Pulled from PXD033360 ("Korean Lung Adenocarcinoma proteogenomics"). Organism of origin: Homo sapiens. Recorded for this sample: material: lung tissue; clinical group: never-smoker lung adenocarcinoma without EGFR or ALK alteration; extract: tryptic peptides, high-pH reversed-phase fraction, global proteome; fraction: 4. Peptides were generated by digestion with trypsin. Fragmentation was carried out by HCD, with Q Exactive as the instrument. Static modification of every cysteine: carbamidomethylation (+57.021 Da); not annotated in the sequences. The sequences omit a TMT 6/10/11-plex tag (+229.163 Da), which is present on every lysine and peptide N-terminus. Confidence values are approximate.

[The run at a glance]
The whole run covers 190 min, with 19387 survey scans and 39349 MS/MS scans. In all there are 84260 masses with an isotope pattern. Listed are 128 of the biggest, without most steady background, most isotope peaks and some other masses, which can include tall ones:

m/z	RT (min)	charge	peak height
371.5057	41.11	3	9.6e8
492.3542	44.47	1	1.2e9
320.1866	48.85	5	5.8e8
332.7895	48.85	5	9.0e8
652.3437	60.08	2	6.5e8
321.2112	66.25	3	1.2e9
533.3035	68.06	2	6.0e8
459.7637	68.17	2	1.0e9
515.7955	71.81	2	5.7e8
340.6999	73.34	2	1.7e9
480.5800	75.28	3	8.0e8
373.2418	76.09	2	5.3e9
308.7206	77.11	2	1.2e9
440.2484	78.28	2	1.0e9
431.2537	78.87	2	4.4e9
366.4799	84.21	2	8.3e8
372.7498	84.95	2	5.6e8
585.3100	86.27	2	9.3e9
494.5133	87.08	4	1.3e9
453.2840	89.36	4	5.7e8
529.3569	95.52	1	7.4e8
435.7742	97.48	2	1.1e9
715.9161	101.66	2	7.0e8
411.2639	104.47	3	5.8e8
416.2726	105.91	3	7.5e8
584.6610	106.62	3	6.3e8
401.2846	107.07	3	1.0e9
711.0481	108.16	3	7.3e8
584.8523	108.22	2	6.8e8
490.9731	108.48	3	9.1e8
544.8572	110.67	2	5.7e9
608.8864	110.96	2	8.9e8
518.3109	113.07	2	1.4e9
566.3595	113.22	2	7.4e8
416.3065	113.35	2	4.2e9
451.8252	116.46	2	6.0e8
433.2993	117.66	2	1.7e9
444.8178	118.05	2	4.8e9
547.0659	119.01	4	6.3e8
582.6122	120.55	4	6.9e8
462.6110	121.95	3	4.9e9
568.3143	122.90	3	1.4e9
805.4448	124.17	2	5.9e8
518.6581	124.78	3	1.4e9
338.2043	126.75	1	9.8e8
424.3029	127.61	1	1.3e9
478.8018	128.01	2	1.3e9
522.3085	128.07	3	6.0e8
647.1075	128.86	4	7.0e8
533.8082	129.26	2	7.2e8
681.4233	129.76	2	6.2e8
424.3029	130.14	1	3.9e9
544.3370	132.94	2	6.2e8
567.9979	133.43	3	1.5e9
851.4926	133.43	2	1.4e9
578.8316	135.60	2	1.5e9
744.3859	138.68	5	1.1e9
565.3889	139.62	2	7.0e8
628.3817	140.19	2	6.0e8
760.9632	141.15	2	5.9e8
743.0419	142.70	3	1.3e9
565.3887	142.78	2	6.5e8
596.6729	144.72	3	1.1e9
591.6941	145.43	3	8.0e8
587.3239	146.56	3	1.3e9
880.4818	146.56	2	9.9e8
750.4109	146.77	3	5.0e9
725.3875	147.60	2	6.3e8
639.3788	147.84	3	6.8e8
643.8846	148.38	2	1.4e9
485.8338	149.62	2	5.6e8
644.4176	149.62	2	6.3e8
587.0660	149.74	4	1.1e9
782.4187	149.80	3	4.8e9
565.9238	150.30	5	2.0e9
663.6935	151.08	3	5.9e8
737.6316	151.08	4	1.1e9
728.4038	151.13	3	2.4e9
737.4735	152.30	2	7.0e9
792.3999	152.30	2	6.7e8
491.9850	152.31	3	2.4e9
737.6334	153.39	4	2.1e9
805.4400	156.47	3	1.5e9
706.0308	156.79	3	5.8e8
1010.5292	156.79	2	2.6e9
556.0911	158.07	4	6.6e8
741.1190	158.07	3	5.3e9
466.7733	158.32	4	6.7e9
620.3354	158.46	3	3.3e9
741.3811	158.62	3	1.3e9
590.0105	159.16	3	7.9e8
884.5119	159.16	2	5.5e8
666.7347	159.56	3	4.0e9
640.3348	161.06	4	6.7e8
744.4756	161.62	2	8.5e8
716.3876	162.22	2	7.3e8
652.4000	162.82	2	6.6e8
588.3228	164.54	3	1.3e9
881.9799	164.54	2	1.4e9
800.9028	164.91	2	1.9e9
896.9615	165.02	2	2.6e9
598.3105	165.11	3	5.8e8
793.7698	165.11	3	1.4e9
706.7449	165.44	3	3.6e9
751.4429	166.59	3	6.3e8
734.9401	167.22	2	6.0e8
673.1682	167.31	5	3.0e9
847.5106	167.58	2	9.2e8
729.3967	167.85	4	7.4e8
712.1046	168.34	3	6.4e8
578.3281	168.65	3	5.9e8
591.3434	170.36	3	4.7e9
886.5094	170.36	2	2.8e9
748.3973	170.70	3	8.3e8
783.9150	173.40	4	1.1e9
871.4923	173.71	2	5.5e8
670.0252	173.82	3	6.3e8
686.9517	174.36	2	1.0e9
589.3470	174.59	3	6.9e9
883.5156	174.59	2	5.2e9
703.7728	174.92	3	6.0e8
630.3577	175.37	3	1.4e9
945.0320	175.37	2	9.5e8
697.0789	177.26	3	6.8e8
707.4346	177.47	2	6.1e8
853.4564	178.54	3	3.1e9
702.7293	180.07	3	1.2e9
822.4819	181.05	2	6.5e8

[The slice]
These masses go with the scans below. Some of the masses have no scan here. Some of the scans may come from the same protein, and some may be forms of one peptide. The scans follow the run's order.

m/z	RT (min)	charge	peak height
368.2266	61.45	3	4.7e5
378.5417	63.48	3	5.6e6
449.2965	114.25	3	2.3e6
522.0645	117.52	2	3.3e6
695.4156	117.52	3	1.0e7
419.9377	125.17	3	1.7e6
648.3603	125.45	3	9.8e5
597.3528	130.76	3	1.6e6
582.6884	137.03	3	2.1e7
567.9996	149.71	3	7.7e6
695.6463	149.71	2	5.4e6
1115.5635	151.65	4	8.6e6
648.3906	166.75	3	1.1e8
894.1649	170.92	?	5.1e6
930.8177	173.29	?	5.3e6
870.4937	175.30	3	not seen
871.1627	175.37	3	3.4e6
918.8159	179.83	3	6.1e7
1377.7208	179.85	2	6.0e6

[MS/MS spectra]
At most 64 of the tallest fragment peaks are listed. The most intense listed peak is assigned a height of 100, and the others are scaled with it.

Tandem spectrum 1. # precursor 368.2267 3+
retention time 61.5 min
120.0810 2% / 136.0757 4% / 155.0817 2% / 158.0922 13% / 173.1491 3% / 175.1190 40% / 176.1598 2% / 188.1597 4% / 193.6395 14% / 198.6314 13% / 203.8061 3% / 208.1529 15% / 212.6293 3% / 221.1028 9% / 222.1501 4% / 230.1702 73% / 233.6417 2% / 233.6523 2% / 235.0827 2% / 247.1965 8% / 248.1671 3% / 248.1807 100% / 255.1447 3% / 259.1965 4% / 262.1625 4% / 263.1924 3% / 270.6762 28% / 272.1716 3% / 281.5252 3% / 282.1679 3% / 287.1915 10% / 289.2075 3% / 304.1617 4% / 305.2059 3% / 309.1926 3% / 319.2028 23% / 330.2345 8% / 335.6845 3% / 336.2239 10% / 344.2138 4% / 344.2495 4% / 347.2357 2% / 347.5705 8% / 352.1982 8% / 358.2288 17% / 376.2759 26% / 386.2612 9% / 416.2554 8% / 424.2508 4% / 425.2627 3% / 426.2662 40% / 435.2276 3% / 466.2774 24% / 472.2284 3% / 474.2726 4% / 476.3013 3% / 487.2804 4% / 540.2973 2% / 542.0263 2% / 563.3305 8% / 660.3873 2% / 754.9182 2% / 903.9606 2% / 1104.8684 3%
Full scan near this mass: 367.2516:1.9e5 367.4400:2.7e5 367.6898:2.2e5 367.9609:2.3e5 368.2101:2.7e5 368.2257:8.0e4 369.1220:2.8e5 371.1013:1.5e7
Interpreted peaks: [(175.1190, "y1 +R"), (272.1716, "y2 +P"), (466.2774, "y4 +PP"), (233.6417, "y4++"), (563.3305, "y5 +P"), (282.1679, "y5++"), (660.3873, "y6 +P"), (193.6395, "b1++ +R"), (222.1501, "b2++ +G"), (270.6762, "b3++ +P"), (319.2028, "b4++ +P"), (416.2554, "b6++ +PP"), (158.0922, "y1-NH3"), (255.1447, "y2-NH3"), (352.1982, "y3-NH3"), (426.2662, "b2-NH3"), (262.1625, "b3-NH3++"), (230.1702, "intact tag")]
Best hit: RGPPPPPR
Confidence: 99%
Other contenders: none close

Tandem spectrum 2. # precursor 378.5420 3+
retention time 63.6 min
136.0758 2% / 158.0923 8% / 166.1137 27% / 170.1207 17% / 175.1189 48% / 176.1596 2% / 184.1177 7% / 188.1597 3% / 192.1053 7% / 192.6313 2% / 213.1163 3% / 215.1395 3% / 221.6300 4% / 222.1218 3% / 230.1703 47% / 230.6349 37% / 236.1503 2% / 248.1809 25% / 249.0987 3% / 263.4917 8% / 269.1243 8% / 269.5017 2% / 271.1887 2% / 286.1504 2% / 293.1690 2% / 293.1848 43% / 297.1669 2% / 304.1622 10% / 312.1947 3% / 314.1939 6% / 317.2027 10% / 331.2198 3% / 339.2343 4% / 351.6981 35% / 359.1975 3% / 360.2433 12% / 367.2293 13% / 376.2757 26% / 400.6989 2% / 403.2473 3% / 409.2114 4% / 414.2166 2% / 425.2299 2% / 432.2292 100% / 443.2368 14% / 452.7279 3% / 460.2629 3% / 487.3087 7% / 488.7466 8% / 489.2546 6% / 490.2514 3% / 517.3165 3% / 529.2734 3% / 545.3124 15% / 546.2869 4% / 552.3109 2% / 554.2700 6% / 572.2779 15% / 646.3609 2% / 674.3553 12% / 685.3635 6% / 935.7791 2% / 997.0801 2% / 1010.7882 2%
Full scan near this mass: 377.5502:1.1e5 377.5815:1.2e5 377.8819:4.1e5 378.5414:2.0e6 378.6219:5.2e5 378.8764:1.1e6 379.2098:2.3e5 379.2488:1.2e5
Interpreted peaks: [(175.1189, "y1 +R"), (331.2198, "y2 +R"), (166.1137, "y2++"), (460.2629, "y3 +E"), (230.6349, "y3++"), (351.6981, "y5++ +LE"), (409.2114, "y6++ +D"), (317.2027, "b1 +S"), (432.2292, "b2 +D"), (545.3124, "b3 +L"), (674.3553, "b4 +E"), (158.0923, "y1-NH3"), (314.1939, "y2-NH3"), (443.2368, "y3-NH3"), (221.6300, "y3-H2O++"), (222.1218, "y3-NH3++"), (572.2779, "y4-NH3"), (286.1504, "y4-H2O++"), (685.3635, "y5-NH3"), (400.6989, "y6-NH3++"), (414.2166, "b2-H2O"), (517.3165, "a3"), (646.3609, "a4"), (230.1703, "intact tag")]
Best hit: SDLEERR
Confidence: 99%
Other contenders: none close

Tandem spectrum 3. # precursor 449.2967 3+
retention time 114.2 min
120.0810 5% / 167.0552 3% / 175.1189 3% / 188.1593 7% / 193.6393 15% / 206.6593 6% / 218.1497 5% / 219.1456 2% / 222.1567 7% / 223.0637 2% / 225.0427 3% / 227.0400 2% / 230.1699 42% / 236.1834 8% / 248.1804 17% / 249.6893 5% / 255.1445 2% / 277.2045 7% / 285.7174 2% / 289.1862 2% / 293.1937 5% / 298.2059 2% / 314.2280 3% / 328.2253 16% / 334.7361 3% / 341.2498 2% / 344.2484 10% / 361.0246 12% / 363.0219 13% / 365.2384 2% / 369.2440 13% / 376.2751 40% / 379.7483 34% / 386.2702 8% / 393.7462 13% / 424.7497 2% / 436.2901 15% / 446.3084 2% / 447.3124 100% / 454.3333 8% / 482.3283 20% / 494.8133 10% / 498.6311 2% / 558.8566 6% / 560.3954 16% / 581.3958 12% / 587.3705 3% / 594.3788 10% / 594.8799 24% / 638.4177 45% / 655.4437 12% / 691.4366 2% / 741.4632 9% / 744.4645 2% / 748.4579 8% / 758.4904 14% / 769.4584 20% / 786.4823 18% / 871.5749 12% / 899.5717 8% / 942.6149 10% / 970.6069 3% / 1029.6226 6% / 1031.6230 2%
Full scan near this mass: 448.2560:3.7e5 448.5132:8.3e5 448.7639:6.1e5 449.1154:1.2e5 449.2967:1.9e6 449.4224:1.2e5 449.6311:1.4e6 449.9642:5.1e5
Interpreted peaks: [(376.2751, "y1 +K"), (447.3124, "y2 +A"), (560.3954, "y3 +I"), (691.4366, "y4 +M"), (748.4579, "y5 +G"), (386.2702, "b1 +R"), (193.6393, "b1++"), (655.4437, "b4 +IVG"), (328.2253, "b4++"), (786.4823, "b5 +M"), (393.7462, "b5++"), (899.5717, "b6 +I"), (970.6069, "b7 +A"), (482.3283, "b2-NH3"), (581.3958, "b3-NH3"), (638.4177, "b4-NH3"), (769.4584, "b5-NH3"), (758.4904, "a5"), (871.5749, "a6"), (942.6149, "a7"), (230.1699, "intact tag")]
Best hit: RIVGMIAK
Confidence: 99%
Other contenders: none close

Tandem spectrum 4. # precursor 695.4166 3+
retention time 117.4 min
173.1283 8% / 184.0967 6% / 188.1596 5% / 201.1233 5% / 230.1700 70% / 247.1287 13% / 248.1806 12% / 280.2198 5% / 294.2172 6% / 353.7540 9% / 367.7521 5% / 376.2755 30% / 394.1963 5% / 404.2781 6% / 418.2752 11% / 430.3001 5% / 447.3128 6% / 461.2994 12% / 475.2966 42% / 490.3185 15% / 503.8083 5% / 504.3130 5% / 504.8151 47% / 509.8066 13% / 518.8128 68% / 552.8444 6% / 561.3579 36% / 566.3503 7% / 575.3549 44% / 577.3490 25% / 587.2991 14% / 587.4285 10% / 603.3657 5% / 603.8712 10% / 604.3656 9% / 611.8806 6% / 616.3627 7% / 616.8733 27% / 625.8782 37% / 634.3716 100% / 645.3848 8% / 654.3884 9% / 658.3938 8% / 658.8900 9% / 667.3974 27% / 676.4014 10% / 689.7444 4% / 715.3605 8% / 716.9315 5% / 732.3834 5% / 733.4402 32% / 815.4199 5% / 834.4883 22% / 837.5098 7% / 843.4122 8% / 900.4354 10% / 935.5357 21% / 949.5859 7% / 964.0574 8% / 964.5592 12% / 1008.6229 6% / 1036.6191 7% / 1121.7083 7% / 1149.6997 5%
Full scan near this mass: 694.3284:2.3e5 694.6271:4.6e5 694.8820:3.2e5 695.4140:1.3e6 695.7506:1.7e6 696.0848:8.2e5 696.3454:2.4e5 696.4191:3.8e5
Interpreted peaks: [(376.2755, "y1 +K"), (490.3185, "y2 +N"), (577.3490, "y3 +S"), (634.3716, "y4 +G"), (733.4402, "y5 +V"), (834.4883, "y6 +T"), (935.5357, "y7 +T"), (587.4285, "b1 +K"), (294.2172, "b1++"), (367.7521, "b2++ +F"), (418.2752, "b3++ +T"), (949.5859, "b4 +N"), (475.2966, "b4++"), (1036.6191, "b5 +S"), (518.8128, "b5++"), (1149.6997, "b6 +L"), (575.3549, "b6++"), (625.8782, "b7++ +T"), (676.4014, "b8++ +T"), (616.3627, "y4-H2O"), (509.8066, "b5-H2O++"), (566.3503, "b6-H2O++"), (616.8733, "b7-H2O++"), (667.3974, "b8-H2O++"), (716.9315, "b9-H2O++"), (1008.6229, "a5"), (1121.7083, "a6"), (689.7444, "precursor-NH3+++"), (173.1283, "internal SL-CO"), (201.1233, "internal SL"), (230.1700, "intact tag")]
Best hit: KFTNSLTTVGSNK
Confidence: 99%
Other contenders: none close

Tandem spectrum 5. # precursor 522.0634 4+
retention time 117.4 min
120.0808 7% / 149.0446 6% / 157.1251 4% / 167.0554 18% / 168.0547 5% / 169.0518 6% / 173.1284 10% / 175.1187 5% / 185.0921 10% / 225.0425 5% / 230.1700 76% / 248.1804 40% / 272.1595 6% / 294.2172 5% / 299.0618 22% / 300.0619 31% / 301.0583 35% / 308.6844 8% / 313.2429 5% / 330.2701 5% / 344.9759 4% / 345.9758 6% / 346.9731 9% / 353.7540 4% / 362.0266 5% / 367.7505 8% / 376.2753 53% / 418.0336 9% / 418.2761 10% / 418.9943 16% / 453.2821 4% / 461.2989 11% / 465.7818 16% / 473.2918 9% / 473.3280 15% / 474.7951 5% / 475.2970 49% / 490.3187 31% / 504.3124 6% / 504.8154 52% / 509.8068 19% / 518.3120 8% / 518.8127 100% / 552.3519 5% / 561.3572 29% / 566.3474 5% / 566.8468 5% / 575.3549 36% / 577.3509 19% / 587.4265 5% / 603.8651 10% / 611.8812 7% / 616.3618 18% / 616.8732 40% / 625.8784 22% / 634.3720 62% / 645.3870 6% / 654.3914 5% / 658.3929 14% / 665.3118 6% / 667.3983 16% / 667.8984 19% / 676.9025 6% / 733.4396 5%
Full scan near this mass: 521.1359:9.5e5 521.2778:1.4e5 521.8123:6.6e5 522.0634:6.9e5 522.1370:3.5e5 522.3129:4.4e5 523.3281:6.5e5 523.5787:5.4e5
Interpreted peaks: [(376.2753, "y1 +K"), (490.3187, "y2 +N"), (577.3509, "y3 +S"), (634.3720, "y4 +G"), (733.4396, "y5 +V"), (587.4265, "b1 +K"), (294.2172, "b1++"), (367.7505, "b2++ +F"), (418.2761, "b3++ +T"), (475.2970, "b4++ +N"), (518.8127, "b5++ +S"), (575.3549, "b6++ +L"), (625.8784, "b7++ +T"), (473.2918, "y2-NH3"), (616.3618, "y4-H2O"), (308.6844, "y4-H2O++"), (509.8068, "b5-H2O++"), (566.3474, "b6-H2O++"), (566.8468, "b6-NH3++"), (616.8732, "b7-H2O++"), (667.3983, "b8-H2O++"), (120.0808, "imm F"), (230.1700, "intact tag"), (667.8984, "b8-H2O++ 13C")]
Best hit: KFTNSLTTVGSNK isolated at M+1
Confidence: 99%
Other contenders: none close

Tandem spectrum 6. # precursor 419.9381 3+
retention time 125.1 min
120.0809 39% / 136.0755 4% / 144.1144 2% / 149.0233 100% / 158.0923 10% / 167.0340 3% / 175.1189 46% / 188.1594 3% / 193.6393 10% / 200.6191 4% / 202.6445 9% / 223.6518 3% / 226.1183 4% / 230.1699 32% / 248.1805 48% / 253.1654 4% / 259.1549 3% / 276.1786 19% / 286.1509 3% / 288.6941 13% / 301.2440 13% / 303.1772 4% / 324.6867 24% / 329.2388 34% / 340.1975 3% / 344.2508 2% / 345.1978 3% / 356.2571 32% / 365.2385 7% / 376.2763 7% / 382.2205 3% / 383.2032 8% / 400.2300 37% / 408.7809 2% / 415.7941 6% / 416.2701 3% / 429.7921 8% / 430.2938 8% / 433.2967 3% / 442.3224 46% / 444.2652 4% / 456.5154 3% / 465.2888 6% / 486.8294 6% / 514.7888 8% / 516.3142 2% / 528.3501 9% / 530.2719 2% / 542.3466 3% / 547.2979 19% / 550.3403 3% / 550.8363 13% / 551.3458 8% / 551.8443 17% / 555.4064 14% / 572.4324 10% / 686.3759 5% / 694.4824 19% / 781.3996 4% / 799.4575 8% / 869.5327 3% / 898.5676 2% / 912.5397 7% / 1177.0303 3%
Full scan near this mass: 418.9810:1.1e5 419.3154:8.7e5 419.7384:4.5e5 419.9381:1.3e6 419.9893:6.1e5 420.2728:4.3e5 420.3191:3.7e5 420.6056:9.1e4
Interpreted peaks: [(175.1189, "y1 +R"), (303.1772, "y2 +Q"), (400.2300, "y3 +P"), (200.6191, "y3++"), (547.2979, "y4 +F"), (465.2888, "y7++ +LLR"), (329.2388, "b1 +V"), (442.3224, "b2 +L"), (555.4064, "b3 +L"), (356.2571, "b4++ +R"), (429.7921, "b5++ +F"), (542.3466, "b7++ +PQ"), (158.0923, "y1-NH3"), (286.1509, "y2-NH3"), (382.2205, "y3-H2O"), (383.2032, "y3-NH3"), (530.2719, "y4-NH3"), (686.3759, "y5-NH3"), (799.4575, "y6-NH3"), (912.5397, "y7-NH3"), (694.4824, "b4-NH3"), (301.2440, "a1"), (226.1183, "internal PQ"), (120.0809, "imm F"), (230.1699, "intact tag"), (430.2938, "b5++ 13C")]
Best hit: VLLRFPQR
Confidence: 99%
Other contenders: none close

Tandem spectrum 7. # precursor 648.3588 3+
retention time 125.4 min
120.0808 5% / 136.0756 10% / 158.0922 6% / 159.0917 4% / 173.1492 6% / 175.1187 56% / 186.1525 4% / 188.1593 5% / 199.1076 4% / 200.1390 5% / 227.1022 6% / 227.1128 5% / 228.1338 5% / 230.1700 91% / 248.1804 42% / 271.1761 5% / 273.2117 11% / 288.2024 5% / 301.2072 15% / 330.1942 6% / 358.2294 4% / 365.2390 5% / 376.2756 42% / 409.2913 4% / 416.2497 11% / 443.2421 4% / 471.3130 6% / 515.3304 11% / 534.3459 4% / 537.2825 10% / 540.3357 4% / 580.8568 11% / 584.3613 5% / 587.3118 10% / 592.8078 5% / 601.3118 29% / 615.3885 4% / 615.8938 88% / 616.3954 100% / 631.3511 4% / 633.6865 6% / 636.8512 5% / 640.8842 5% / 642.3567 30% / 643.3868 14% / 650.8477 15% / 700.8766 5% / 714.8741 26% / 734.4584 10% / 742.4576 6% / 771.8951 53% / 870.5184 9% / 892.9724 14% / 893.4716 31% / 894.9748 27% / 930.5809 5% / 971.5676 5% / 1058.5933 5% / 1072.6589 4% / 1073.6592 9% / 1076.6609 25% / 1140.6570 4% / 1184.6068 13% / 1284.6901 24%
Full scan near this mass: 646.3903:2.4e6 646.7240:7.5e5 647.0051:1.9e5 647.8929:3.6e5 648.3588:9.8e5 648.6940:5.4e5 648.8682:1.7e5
Interpreted peaks: [(175.1187, "y1 +R"), (288.2024, "y2 +L"), (515.3304, "y4 +NI"), (643.3868, "y5 +Q"), (742.4576, "y6 +V"), (870.5184, "y7 +Q"), (971.5676, "y8 +T"), (1058.5933, "y9 +S"), (1284.6901, "y11 +PE"), (416.2497, "b1 +W"), (330.1942, "b3++ +SR"), (443.2421, "b5++ +PE"), (537.2825, "b7++ +ST"), (601.3118, "b8++ +Q"), (650.8477, "b9++ +V"), (714.8741, "b10++ +Q"), (771.8951, "b11++ +N"), (158.0922, "y1-NH3"), (271.1761, "y2-NH3"), (642.3567, "precursor-H2O+++"), (159.0917, "imm W"), (230.1700, "intact tag")]
Best hit: WSRPESTQVQNILR
Confidence: 99%
Other contenders: none close

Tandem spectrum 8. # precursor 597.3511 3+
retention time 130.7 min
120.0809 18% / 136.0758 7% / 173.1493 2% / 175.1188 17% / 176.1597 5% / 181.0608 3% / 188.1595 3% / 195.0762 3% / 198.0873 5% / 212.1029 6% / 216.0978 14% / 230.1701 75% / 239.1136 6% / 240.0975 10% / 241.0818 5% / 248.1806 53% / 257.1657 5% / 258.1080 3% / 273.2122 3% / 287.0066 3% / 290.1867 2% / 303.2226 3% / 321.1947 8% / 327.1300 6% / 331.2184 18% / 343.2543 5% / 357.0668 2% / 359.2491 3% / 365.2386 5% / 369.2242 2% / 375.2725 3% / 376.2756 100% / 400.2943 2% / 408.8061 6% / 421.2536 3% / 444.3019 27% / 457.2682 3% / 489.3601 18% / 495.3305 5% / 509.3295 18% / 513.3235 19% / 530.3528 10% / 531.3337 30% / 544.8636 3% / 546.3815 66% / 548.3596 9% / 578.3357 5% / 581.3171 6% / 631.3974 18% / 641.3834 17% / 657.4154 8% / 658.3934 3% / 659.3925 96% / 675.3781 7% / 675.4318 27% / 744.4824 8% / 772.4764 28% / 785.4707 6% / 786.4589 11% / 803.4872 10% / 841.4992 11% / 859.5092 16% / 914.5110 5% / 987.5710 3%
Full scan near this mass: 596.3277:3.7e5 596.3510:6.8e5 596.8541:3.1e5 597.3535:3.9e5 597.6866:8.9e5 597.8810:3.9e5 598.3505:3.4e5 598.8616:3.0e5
Interpreted peaks: [(376.2756, "y1 +K"), (489.3601, "y2 +I"), (546.3815, "y3 +G"), (803.4872, "y5 +QE"), (331.2184, "b1 +T"), (444.3019, "b2 +L"), (531.3337, "b3 +S"), (659.3925, "b4 +Q"), (772.4764, "b5 +L"), (859.5092, "b6 +S"), (987.5710, "b7 +Q"), (359.2491, "y1-NH3"), (657.4154, "y4-H2O"), (658.3934, "y4-NH3"), (785.4707, "y5-H2O"), (786.4589, "y5-NH3"), (914.5110, "y6-NH3"), (457.2682, "y6-H2O++"), (513.3235, "b3-H2O"), (641.3834, "b4-H2O"), (841.4992, "b6-H2O"), (303.2226, "a1"), (631.3974, "a4"), (744.4824, "a5"), (198.0873, "internal SQ-H2O"), (216.0978, "internal SQ"), (240.0975, "internal QE-H2O"), (258.1080, "internal QE"), (230.1701, "intact tag")]
Best hit: TLSQLSQQEGIK
Confidence: 99%
Other contenders: none close

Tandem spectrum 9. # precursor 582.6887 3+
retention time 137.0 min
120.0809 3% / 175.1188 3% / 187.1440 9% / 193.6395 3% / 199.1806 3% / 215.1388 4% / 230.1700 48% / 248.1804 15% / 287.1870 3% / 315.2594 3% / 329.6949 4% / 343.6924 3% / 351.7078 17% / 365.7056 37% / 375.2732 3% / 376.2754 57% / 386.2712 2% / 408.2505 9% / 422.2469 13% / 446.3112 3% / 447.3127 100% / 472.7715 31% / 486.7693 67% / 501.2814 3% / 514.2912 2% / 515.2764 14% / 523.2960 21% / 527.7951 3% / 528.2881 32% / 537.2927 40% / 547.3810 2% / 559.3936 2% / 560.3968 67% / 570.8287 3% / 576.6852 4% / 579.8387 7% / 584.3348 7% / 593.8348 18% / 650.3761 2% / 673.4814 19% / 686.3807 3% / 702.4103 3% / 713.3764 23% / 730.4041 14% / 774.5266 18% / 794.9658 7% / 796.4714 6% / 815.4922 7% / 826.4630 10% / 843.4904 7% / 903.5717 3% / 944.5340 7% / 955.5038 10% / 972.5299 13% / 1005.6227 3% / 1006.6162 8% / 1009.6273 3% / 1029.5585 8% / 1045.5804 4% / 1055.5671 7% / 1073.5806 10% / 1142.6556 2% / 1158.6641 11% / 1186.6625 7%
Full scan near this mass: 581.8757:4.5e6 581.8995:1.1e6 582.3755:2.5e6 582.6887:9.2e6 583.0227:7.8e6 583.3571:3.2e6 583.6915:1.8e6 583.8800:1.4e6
Interpreted peaks: [(376.2754, "y1 +K"), (447.3127, "y2 +A"), (560.3968, "y3 +L"), (673.4814, "y4 +L"), (774.5266, "y5 +T"), (903.5717, "y6 +E"), (386.2712, "b1 +R"), (193.6395, "b1++"), (730.4041, "b4 +NTE"), (365.7056, "b4++"), (843.4904, "b5 +L"), (422.2469, "b5++"), (972.5299, "b6 +E"), (486.7693, "b6++"), (1073.5806, "b7 +T"), (537.2927, "b7++"), (1186.6625, "b8 +L"), (593.8348, "b8++"), (650.3761, "b9++ +L"), (584.3348, "b3-NH3"), (713.3764, "b4-NH3"), (826.4630, "b5-NH3"), (955.5038, "b6-NH3"), (1055.5671, "b7-H2O"), (528.2881, "b7-H2O++"), (702.4103, "a4"), (815.4922, "a5"), (944.5340, "a6"), (1045.5804, "a7"), (1158.6641, "a8"), (576.6852, "precursor-H2O+++"), (187.1440, "internal TL-CO"), (215.1388, "internal TL"), (230.1700, "intact tag")]
Best hit: RNTELETLLAK
Confidence: 99%
Other contenders: none close

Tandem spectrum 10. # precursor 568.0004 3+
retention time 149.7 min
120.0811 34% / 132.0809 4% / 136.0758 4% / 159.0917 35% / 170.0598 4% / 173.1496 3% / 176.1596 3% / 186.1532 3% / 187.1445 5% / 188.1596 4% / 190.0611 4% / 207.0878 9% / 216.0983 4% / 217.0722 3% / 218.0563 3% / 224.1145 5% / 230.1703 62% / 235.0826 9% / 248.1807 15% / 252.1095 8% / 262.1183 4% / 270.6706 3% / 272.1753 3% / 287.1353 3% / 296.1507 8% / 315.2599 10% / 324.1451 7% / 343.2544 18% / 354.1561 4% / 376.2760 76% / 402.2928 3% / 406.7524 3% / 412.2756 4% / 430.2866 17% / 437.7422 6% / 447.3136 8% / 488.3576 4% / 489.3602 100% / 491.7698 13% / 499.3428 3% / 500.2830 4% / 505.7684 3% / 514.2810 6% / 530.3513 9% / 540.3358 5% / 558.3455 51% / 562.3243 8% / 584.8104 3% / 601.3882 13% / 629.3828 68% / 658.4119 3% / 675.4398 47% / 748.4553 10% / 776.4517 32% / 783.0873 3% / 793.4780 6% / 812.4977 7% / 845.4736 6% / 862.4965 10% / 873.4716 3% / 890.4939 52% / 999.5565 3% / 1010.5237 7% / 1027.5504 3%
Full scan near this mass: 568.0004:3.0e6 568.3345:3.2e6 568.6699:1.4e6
Interpreted peaks: [(376.2760, "y1 +K"), (489.3602, "y2 +L"), (675.4398, "y3 +W"), (812.4977, "y4 +H"), (406.7524, "y4++"), (343.2544, "b1 +L"), (430.2866, "b2 +S"), (558.3455, "b3 +Q"), (629.3828, "b4 +A"), (776.4517, "b5 +F"), (890.4939, "b6 +N"), (1027.5504, "b7 +H"), (514.2810, "b7++"), (658.4119, "y3-NH3"), (412.2756, "b2-H2O"), (540.3358, "b3-H2O"), (873.4716, "b6-NH3"), (1010.5237, "b7-NH3"), (505.7684, "b7-NH3++"), (315.2599, "a1"), (402.2928, "a2"), (530.3513, "a3"), (601.3882, "a4"), (748.4553, "a5"), (862.4965, "a6"), (999.5565, "a7"), (562.3243, "precursor-NH3+++"), (216.0983, "internal SQ"), (224.1145, "internal NH-CO"), (252.1095, "internal NH"), (262.1183, "internal FN"), (287.1353, "internal SQA"), (296.1507, "internal HW-CO"), (324.1451, "internal HW"), (120.0811, "imm F"), (159.0917, "imm W"), (230.1703, "intact tag")]
Best hit: LSQAFNHWLK
Confidence: 99%
Other contenders: none close

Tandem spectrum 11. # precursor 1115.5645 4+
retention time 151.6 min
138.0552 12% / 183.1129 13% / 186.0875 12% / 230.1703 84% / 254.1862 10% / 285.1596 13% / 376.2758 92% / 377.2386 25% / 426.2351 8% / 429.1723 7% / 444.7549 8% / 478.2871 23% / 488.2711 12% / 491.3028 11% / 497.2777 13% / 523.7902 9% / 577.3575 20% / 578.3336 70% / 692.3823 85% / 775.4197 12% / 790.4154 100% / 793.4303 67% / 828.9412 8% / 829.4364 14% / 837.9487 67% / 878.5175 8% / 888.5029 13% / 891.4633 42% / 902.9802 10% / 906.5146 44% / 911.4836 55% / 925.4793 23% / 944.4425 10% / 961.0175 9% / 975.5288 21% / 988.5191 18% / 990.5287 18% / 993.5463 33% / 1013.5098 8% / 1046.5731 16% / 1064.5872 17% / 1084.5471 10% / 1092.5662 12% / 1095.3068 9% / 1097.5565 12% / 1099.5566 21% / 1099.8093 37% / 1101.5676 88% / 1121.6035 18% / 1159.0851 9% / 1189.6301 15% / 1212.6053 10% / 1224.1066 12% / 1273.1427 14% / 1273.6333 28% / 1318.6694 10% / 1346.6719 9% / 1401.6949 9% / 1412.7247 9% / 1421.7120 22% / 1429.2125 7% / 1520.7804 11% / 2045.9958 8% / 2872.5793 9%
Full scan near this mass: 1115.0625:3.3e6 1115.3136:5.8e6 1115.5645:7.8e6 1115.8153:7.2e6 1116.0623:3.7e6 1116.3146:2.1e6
Interpreted peaks: [(376.2758, "y1 +K"), (491.3028, "y2 +D"), (578.3336, "y3 +S"), (790.4154, "y5 +PD"), (891.4633, "y6 +T"), (990.5287, "y7 +V"), (1189.6301, "y9 +AQ"), (1318.6694, "y10 +E"), (988.5191, "y14++"), (1101.5676, "y16++ +PE"), (1159.0851, "y17++ +D"), (1273.1427, "y19++ +VE"), (1346.6719, "y20++ +F"), (377.2386, "b1 +F"), (478.2871, "b2 +T"), (577.3575, "b3 +V"), (692.3823, "b4 +D"), (793.4303, "b5 +T"), (906.5146, "b6 +I"), (993.5463, "b7 +S"), (1064.5872, "b8 +A"), (1121.6035, "b9 +G"), (1421.7120, "b12 +QGD"), (1520.7804, "b13 +V"), (1092.5662, "y16-H2O++"), (775.4197, "b5-H2O"), (888.5029, "b6-H2O"), (975.5288, "b7-H2O"), (1046.5731, "b8-H2O"), (878.5175, "a6"), (186.0875, "internal GQ"), (426.2351, "internal QVTP"), (230.1703, "intact tag"), (1273.6333, "y19++ 13C")]
Best hit: FTVDTISAGQGDVM[Oxidation]VFVEDPEGNKEEAQVTPDSDK isolated at M+1
Confidence: 99%
Other contenders: none close

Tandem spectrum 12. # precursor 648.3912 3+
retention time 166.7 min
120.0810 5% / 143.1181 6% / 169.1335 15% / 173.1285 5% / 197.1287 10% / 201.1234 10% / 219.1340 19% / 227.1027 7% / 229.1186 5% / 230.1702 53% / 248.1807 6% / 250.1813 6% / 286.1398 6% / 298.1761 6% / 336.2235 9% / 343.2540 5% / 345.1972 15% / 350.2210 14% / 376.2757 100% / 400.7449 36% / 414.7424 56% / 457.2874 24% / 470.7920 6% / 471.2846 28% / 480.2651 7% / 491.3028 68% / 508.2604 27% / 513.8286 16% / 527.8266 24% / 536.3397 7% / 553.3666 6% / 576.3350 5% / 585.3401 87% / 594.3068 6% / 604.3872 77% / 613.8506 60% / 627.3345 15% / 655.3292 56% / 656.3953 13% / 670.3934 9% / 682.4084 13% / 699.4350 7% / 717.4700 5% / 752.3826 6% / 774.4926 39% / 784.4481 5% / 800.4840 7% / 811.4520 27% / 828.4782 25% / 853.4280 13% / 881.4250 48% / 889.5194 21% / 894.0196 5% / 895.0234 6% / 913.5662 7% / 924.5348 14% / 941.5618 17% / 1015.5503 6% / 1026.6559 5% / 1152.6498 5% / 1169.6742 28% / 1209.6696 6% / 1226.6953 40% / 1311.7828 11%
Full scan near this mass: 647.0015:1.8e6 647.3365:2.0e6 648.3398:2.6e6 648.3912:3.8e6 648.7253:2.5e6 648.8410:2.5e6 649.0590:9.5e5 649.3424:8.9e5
Interpreted peaks: [(376.2757, "y1 +K"), (491.3028, "y2 +D"), (604.3872, "y3 +L"), (717.4700, "y4 +I"), (774.4926, "y5 +G"), (889.5194, "y6 +D"), (343.2540, "b1 +I"), (250.1813, "b2++ +R"), (699.4350, "b4 +AE"), (350.2210, "b4++"), (828.4782, "b5 +E"), (414.7424, "b5++"), (941.5618, "b6 +L"), (471.2846, "b6++"), (527.8266, "b7++ +L"), (1169.6742, "b8 +D"), (585.3401, "b8++"), (1226.6953, "b9 +G"), (613.8506, "b9++"), (670.3934, "b10++ +I"), (784.4481, "b12++ +LD"), (553.3666, "b3-NH3"), (682.4084, "b4-NH3"), (811.4520, "b5-NH3"), (924.5348, "b6-NH3"), (1152.6498, "b8-NH3"), (576.3350, "b8-H2O++"), (1209.6696, "b9-NH3"), (800.4840, "a5"), (913.5662, "a6"), (201.1234, "internal LD-CO"), (229.1186, "internal LD"), (286.1398, "internal LDG"), (230.1702, "intact tag")]
Best hit: IRAEELLDGILDK
Confidence: 99%
Other contenders: none close

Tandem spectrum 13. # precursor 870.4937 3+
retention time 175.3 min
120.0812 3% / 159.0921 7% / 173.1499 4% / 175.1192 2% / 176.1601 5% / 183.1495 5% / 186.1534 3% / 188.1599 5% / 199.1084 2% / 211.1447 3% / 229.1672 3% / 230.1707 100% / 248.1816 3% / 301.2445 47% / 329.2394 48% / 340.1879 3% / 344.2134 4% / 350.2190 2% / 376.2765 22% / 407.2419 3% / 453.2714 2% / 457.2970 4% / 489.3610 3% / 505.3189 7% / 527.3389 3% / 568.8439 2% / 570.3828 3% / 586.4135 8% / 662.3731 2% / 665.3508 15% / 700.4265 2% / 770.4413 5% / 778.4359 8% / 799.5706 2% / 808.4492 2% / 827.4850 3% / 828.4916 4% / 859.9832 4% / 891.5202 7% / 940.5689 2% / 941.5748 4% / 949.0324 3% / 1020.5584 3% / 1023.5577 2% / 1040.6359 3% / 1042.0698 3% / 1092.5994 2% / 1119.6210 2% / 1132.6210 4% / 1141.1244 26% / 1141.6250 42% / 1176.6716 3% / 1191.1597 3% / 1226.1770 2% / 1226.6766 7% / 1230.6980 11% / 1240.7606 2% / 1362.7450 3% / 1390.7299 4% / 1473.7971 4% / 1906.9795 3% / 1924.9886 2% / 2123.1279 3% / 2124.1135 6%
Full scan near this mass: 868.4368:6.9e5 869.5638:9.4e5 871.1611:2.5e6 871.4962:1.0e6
Interpreted peaks: [(376.2765, "y1 +K"), (505.3189, "y2 +E"), (665.3508, "y3 +C"), (778.4359, "y4 +L"), (891.5202, "y5 +L"), (1020.5584, "y6 +E"), (1230.6980, "y8 +PL"), (1473.7971, "y10 +GW"), (949.0324, "y14++"), (1042.0698, "y15++ +W"), (1092.5994, "y16++ +T"), (1141.1244, "y17++ +P"), (329.2394, "b1 +V"), (527.3389, "b3 +PT"), (770.4413, "b5 +WG"), (568.8439, "b8++ +PLR"), (859.9832, "b13++"), (1132.6210, "y17-NH3++"), (1176.6716, "b9-NH3"), (1362.7450, "b10-NH3"), (301.2445, "a1"), (183.1495, "internal PL-CO"), (199.1084, "internal PT"), (211.1447, "internal PL"), (340.1879, "internal PLE"), (453.2714, "internal PLEL"), (159.0921, "imm W"), (230.1707, "intact tag"), (1141.6250, "y17++ 13C")]
Best hit: VPTWGPLRGWPLELLCEK
Confidence: 99%
Other contenders: none close

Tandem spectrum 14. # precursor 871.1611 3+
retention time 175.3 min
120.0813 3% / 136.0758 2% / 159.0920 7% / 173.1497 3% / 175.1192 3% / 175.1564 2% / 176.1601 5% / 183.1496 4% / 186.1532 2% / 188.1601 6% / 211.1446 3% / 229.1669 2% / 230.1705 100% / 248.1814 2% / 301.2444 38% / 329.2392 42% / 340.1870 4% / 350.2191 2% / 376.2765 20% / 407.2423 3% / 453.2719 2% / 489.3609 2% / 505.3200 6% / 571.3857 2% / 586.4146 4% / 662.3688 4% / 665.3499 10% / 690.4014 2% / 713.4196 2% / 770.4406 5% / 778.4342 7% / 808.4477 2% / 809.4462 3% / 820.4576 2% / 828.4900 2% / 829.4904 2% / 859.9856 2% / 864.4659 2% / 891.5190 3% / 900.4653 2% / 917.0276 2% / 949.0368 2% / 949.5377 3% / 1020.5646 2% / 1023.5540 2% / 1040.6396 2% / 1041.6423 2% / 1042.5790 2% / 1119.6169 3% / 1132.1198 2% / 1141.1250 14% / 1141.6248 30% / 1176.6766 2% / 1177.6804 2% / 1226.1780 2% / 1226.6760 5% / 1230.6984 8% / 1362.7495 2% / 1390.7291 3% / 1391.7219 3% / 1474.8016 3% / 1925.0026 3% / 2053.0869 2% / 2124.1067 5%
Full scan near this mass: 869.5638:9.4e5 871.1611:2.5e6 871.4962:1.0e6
Interpreted peaks: [(376.2765, "y1 +K"), (505.3200, "y2 +E"), (665.3499, "y3 +C"), (778.4342, "y4 +L"), (891.5190, "y5 +L"), (1020.5646, "y6 +E"), (1230.6984, "y8 +PL"), (949.0368, "y14++"), (1141.1250, "y17++ +PTW"), (329.2392, "b1 +V"), (713.4196, "b4 +PTW"), (770.4406, "b5 +G"), (690.4014, "b10++"), (859.9856, "b13++ +PLE"), (1132.1198, "y17-H2O++"), (1176.6766, "b9-NH3"), (1362.7495, "b10-NH3"), (301.2444, "a1"), (183.1496, "internal PL-CO"), (211.1446, "internal PL"), (340.1870, "internal PLE"), (453.2719, "internal PLEL"), (159.0920, "imm W"), (230.1705, "intact tag"), (949.5377, "y14++ 13C"), (1141.6248, "y17++ 13C"), (1177.6804, "b9-NH3 13C")]
Best hit: VPTWGPLRGWPLELLCEK isolated at M+2
Confidence: 99%
Other contenders: none close

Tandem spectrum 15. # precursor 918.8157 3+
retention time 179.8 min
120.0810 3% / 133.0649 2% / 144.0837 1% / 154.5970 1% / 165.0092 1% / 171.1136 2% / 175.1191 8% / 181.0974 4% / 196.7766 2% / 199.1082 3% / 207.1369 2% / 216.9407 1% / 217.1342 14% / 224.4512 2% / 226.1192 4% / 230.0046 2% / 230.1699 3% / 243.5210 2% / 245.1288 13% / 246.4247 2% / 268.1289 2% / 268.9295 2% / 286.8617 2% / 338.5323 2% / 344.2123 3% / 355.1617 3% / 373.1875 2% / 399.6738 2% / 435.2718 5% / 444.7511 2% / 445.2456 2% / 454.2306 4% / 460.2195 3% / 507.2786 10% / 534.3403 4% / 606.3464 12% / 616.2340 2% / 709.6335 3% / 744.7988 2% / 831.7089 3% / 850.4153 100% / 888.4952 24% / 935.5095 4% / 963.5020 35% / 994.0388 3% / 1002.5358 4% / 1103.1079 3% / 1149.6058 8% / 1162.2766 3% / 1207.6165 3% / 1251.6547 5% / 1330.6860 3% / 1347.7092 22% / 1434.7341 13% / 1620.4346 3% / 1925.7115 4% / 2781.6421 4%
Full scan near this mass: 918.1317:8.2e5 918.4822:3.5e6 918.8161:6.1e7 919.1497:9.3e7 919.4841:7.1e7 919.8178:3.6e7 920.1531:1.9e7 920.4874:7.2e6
Interpreted peaks: [(175.1191, "y1 +R"), (435.2718, "y3 +FI"), (534.3403, "y4 +V"), (888.4952, "y7 +PQE"), (444.7511, "y7++"), (1002.5358, "y8 +N"), (1149.6058, "y9 +F"), (1347.7092, "y11 +PT"), (1434.7341, "y12 +S"), (344.2123, "b1 +N"), (507.2786, "b2 +Y"), (606.3464, "b3 +V"), (850.4153, "b5 +ED"), (963.5020, "b6 +I"), (1207.6165, "b8 +PF"), (1330.6860, "y11-NH3"), (935.5095, "a6"), (171.1136, "internal PT-CO"), (181.0974, "internal PT-H2O"), (199.1082, "internal PT"), (217.1342, "internal PF-CO"), (226.1192, "internal PQ"), (245.1288, "internal PF"), (355.1617, "internal PQE"), (445.2456, "internal PFLS"), (454.2306, "internal PQEV"), (460.2195, "internal PTFN"), (120.0810, "imm F"), (230.1699, "intact tag")]
Best hit: NYVEDIPFLSPTFNPQEVFIR
Confidence: 99%
Other contenders: none close

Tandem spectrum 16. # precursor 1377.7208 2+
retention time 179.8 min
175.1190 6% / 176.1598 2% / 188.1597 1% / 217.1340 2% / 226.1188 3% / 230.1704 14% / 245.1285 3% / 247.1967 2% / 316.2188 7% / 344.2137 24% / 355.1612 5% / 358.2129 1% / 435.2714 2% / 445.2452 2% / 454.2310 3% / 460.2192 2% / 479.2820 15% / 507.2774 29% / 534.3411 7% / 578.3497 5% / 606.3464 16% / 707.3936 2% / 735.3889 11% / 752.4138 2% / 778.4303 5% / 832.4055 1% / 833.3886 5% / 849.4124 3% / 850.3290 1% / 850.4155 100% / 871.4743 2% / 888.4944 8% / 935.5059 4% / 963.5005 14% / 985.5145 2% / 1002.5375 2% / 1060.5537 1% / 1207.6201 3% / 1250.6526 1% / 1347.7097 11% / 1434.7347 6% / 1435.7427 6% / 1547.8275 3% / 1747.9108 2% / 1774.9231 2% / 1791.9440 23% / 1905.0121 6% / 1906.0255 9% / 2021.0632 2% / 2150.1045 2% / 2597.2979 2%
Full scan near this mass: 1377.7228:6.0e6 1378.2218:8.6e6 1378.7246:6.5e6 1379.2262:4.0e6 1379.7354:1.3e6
Same neutral mass as scan 15, in a different charge state and at about the same time. Shared peaks include that scan's b8, y1, y3, y4, y7, y8, y11 and y12.
Interpreted peaks: [(175.1190, "y1 +R"), (435.2714, "y3 +FI"), (534.3411, "y4 +V"), (888.4944, "y7 +PQE"), (1002.5375, "y8 +N"), (1250.6526, "y10 +TF"), (1347.7097, "y11 +P"), (1434.7347, "y12 +S"), (1547.8275, "y13 +L"), (1791.9440, "y15 +PF"), (344.2137, "b1 +N"), (507.2774, "b2 +Y"), (606.3464, "b3 +V"), (735.3889, "b4 +E"), (850.4155, "b5 +D"), (963.5005, "b6 +I"), (1060.5537, "b7 +P"), (1207.6201, "b8 +F"), (871.4743, "y7-NH3"), (985.5145, "y8-NH3"), (1774.9231, "y15-NH3"), (832.4055, "b5-H2O"), (833.3886, "b5-NH3"), (316.2188, "a1"), (479.2820, "a2"), (578.3497, "a3"), (707.3936, "a4"), (935.5059, "a6"), (217.1340, "internal PF-CO"), (226.1188, "internal PQ"), (245.1285, "internal PF"), (355.1612, "internal PQE"), (358.2129, "internal IPF"), (445.2452, "internal PFLS"), (454.2310, "internal PQEV"), (460.2192, "internal PTFN"), (230.1704, "intact tag"), (1435.7427, "y12 13C")]
Best hit: NYVEDIPFLSPTFNPQEVFIR
Confidence: 99%
Other contenders: none close

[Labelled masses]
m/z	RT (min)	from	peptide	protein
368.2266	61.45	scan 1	RGPPPPPR	TCERG1 (or a close relative)
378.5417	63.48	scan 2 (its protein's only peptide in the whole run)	SDLEERR	RALB (rests on one peptide)
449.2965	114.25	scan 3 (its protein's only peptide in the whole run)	RIVGMIAK	AP3B1 (rests on one peptide)
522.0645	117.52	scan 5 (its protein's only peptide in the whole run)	KFTNSLTTVGSNK isolated at M+1	FAM114A1 (rests on one peptide)
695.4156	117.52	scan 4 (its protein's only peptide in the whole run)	KFTNSLTTVGSNK	FAM114A1 (rests on one peptide)
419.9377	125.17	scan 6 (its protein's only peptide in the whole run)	VLLRFPQR	LOXL1 (or a close relative) (rests on one peptide)
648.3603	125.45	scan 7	WSRPESTQVQNILR	GGPS1
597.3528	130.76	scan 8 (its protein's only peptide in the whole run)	TLSQLSQQEGIK	TGFBR1 (rests on one peptide)
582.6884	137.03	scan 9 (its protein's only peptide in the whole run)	RNTELETLLAK	MID1 (rests on one peptide)
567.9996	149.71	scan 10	LSQAFNHWLK	GGPS1
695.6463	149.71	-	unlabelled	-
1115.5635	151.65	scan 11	FTVDTISAGQGDVM[Oxidation]VFVEDPEGNKEEAQVTPDSDK isolated at M+1	FLNB
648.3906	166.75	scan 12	IRAEELLDGILDK	NPL
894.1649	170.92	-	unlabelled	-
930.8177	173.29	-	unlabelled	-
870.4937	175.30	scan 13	VPTWGPLRGWPLELLCEK	ILF3
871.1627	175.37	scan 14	VPTWGPLRGWPLELLCEK isolated at M+2	ILF3
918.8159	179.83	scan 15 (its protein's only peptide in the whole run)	NYVEDIPFLSPTFNPQEVFIR	ACP6 (rests on one peptide)
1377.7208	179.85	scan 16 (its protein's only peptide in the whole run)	NYVEDIPFLSPTFNPQEVFIR	ACP6 (rests on one peptide)

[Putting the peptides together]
- Scans 7 and 10: 2 peptides of Geranylgeranyl pyrophosphate synthase (GGPS1, O95749). These scans cover residues 31-40 and 222-235 of its 300 residues.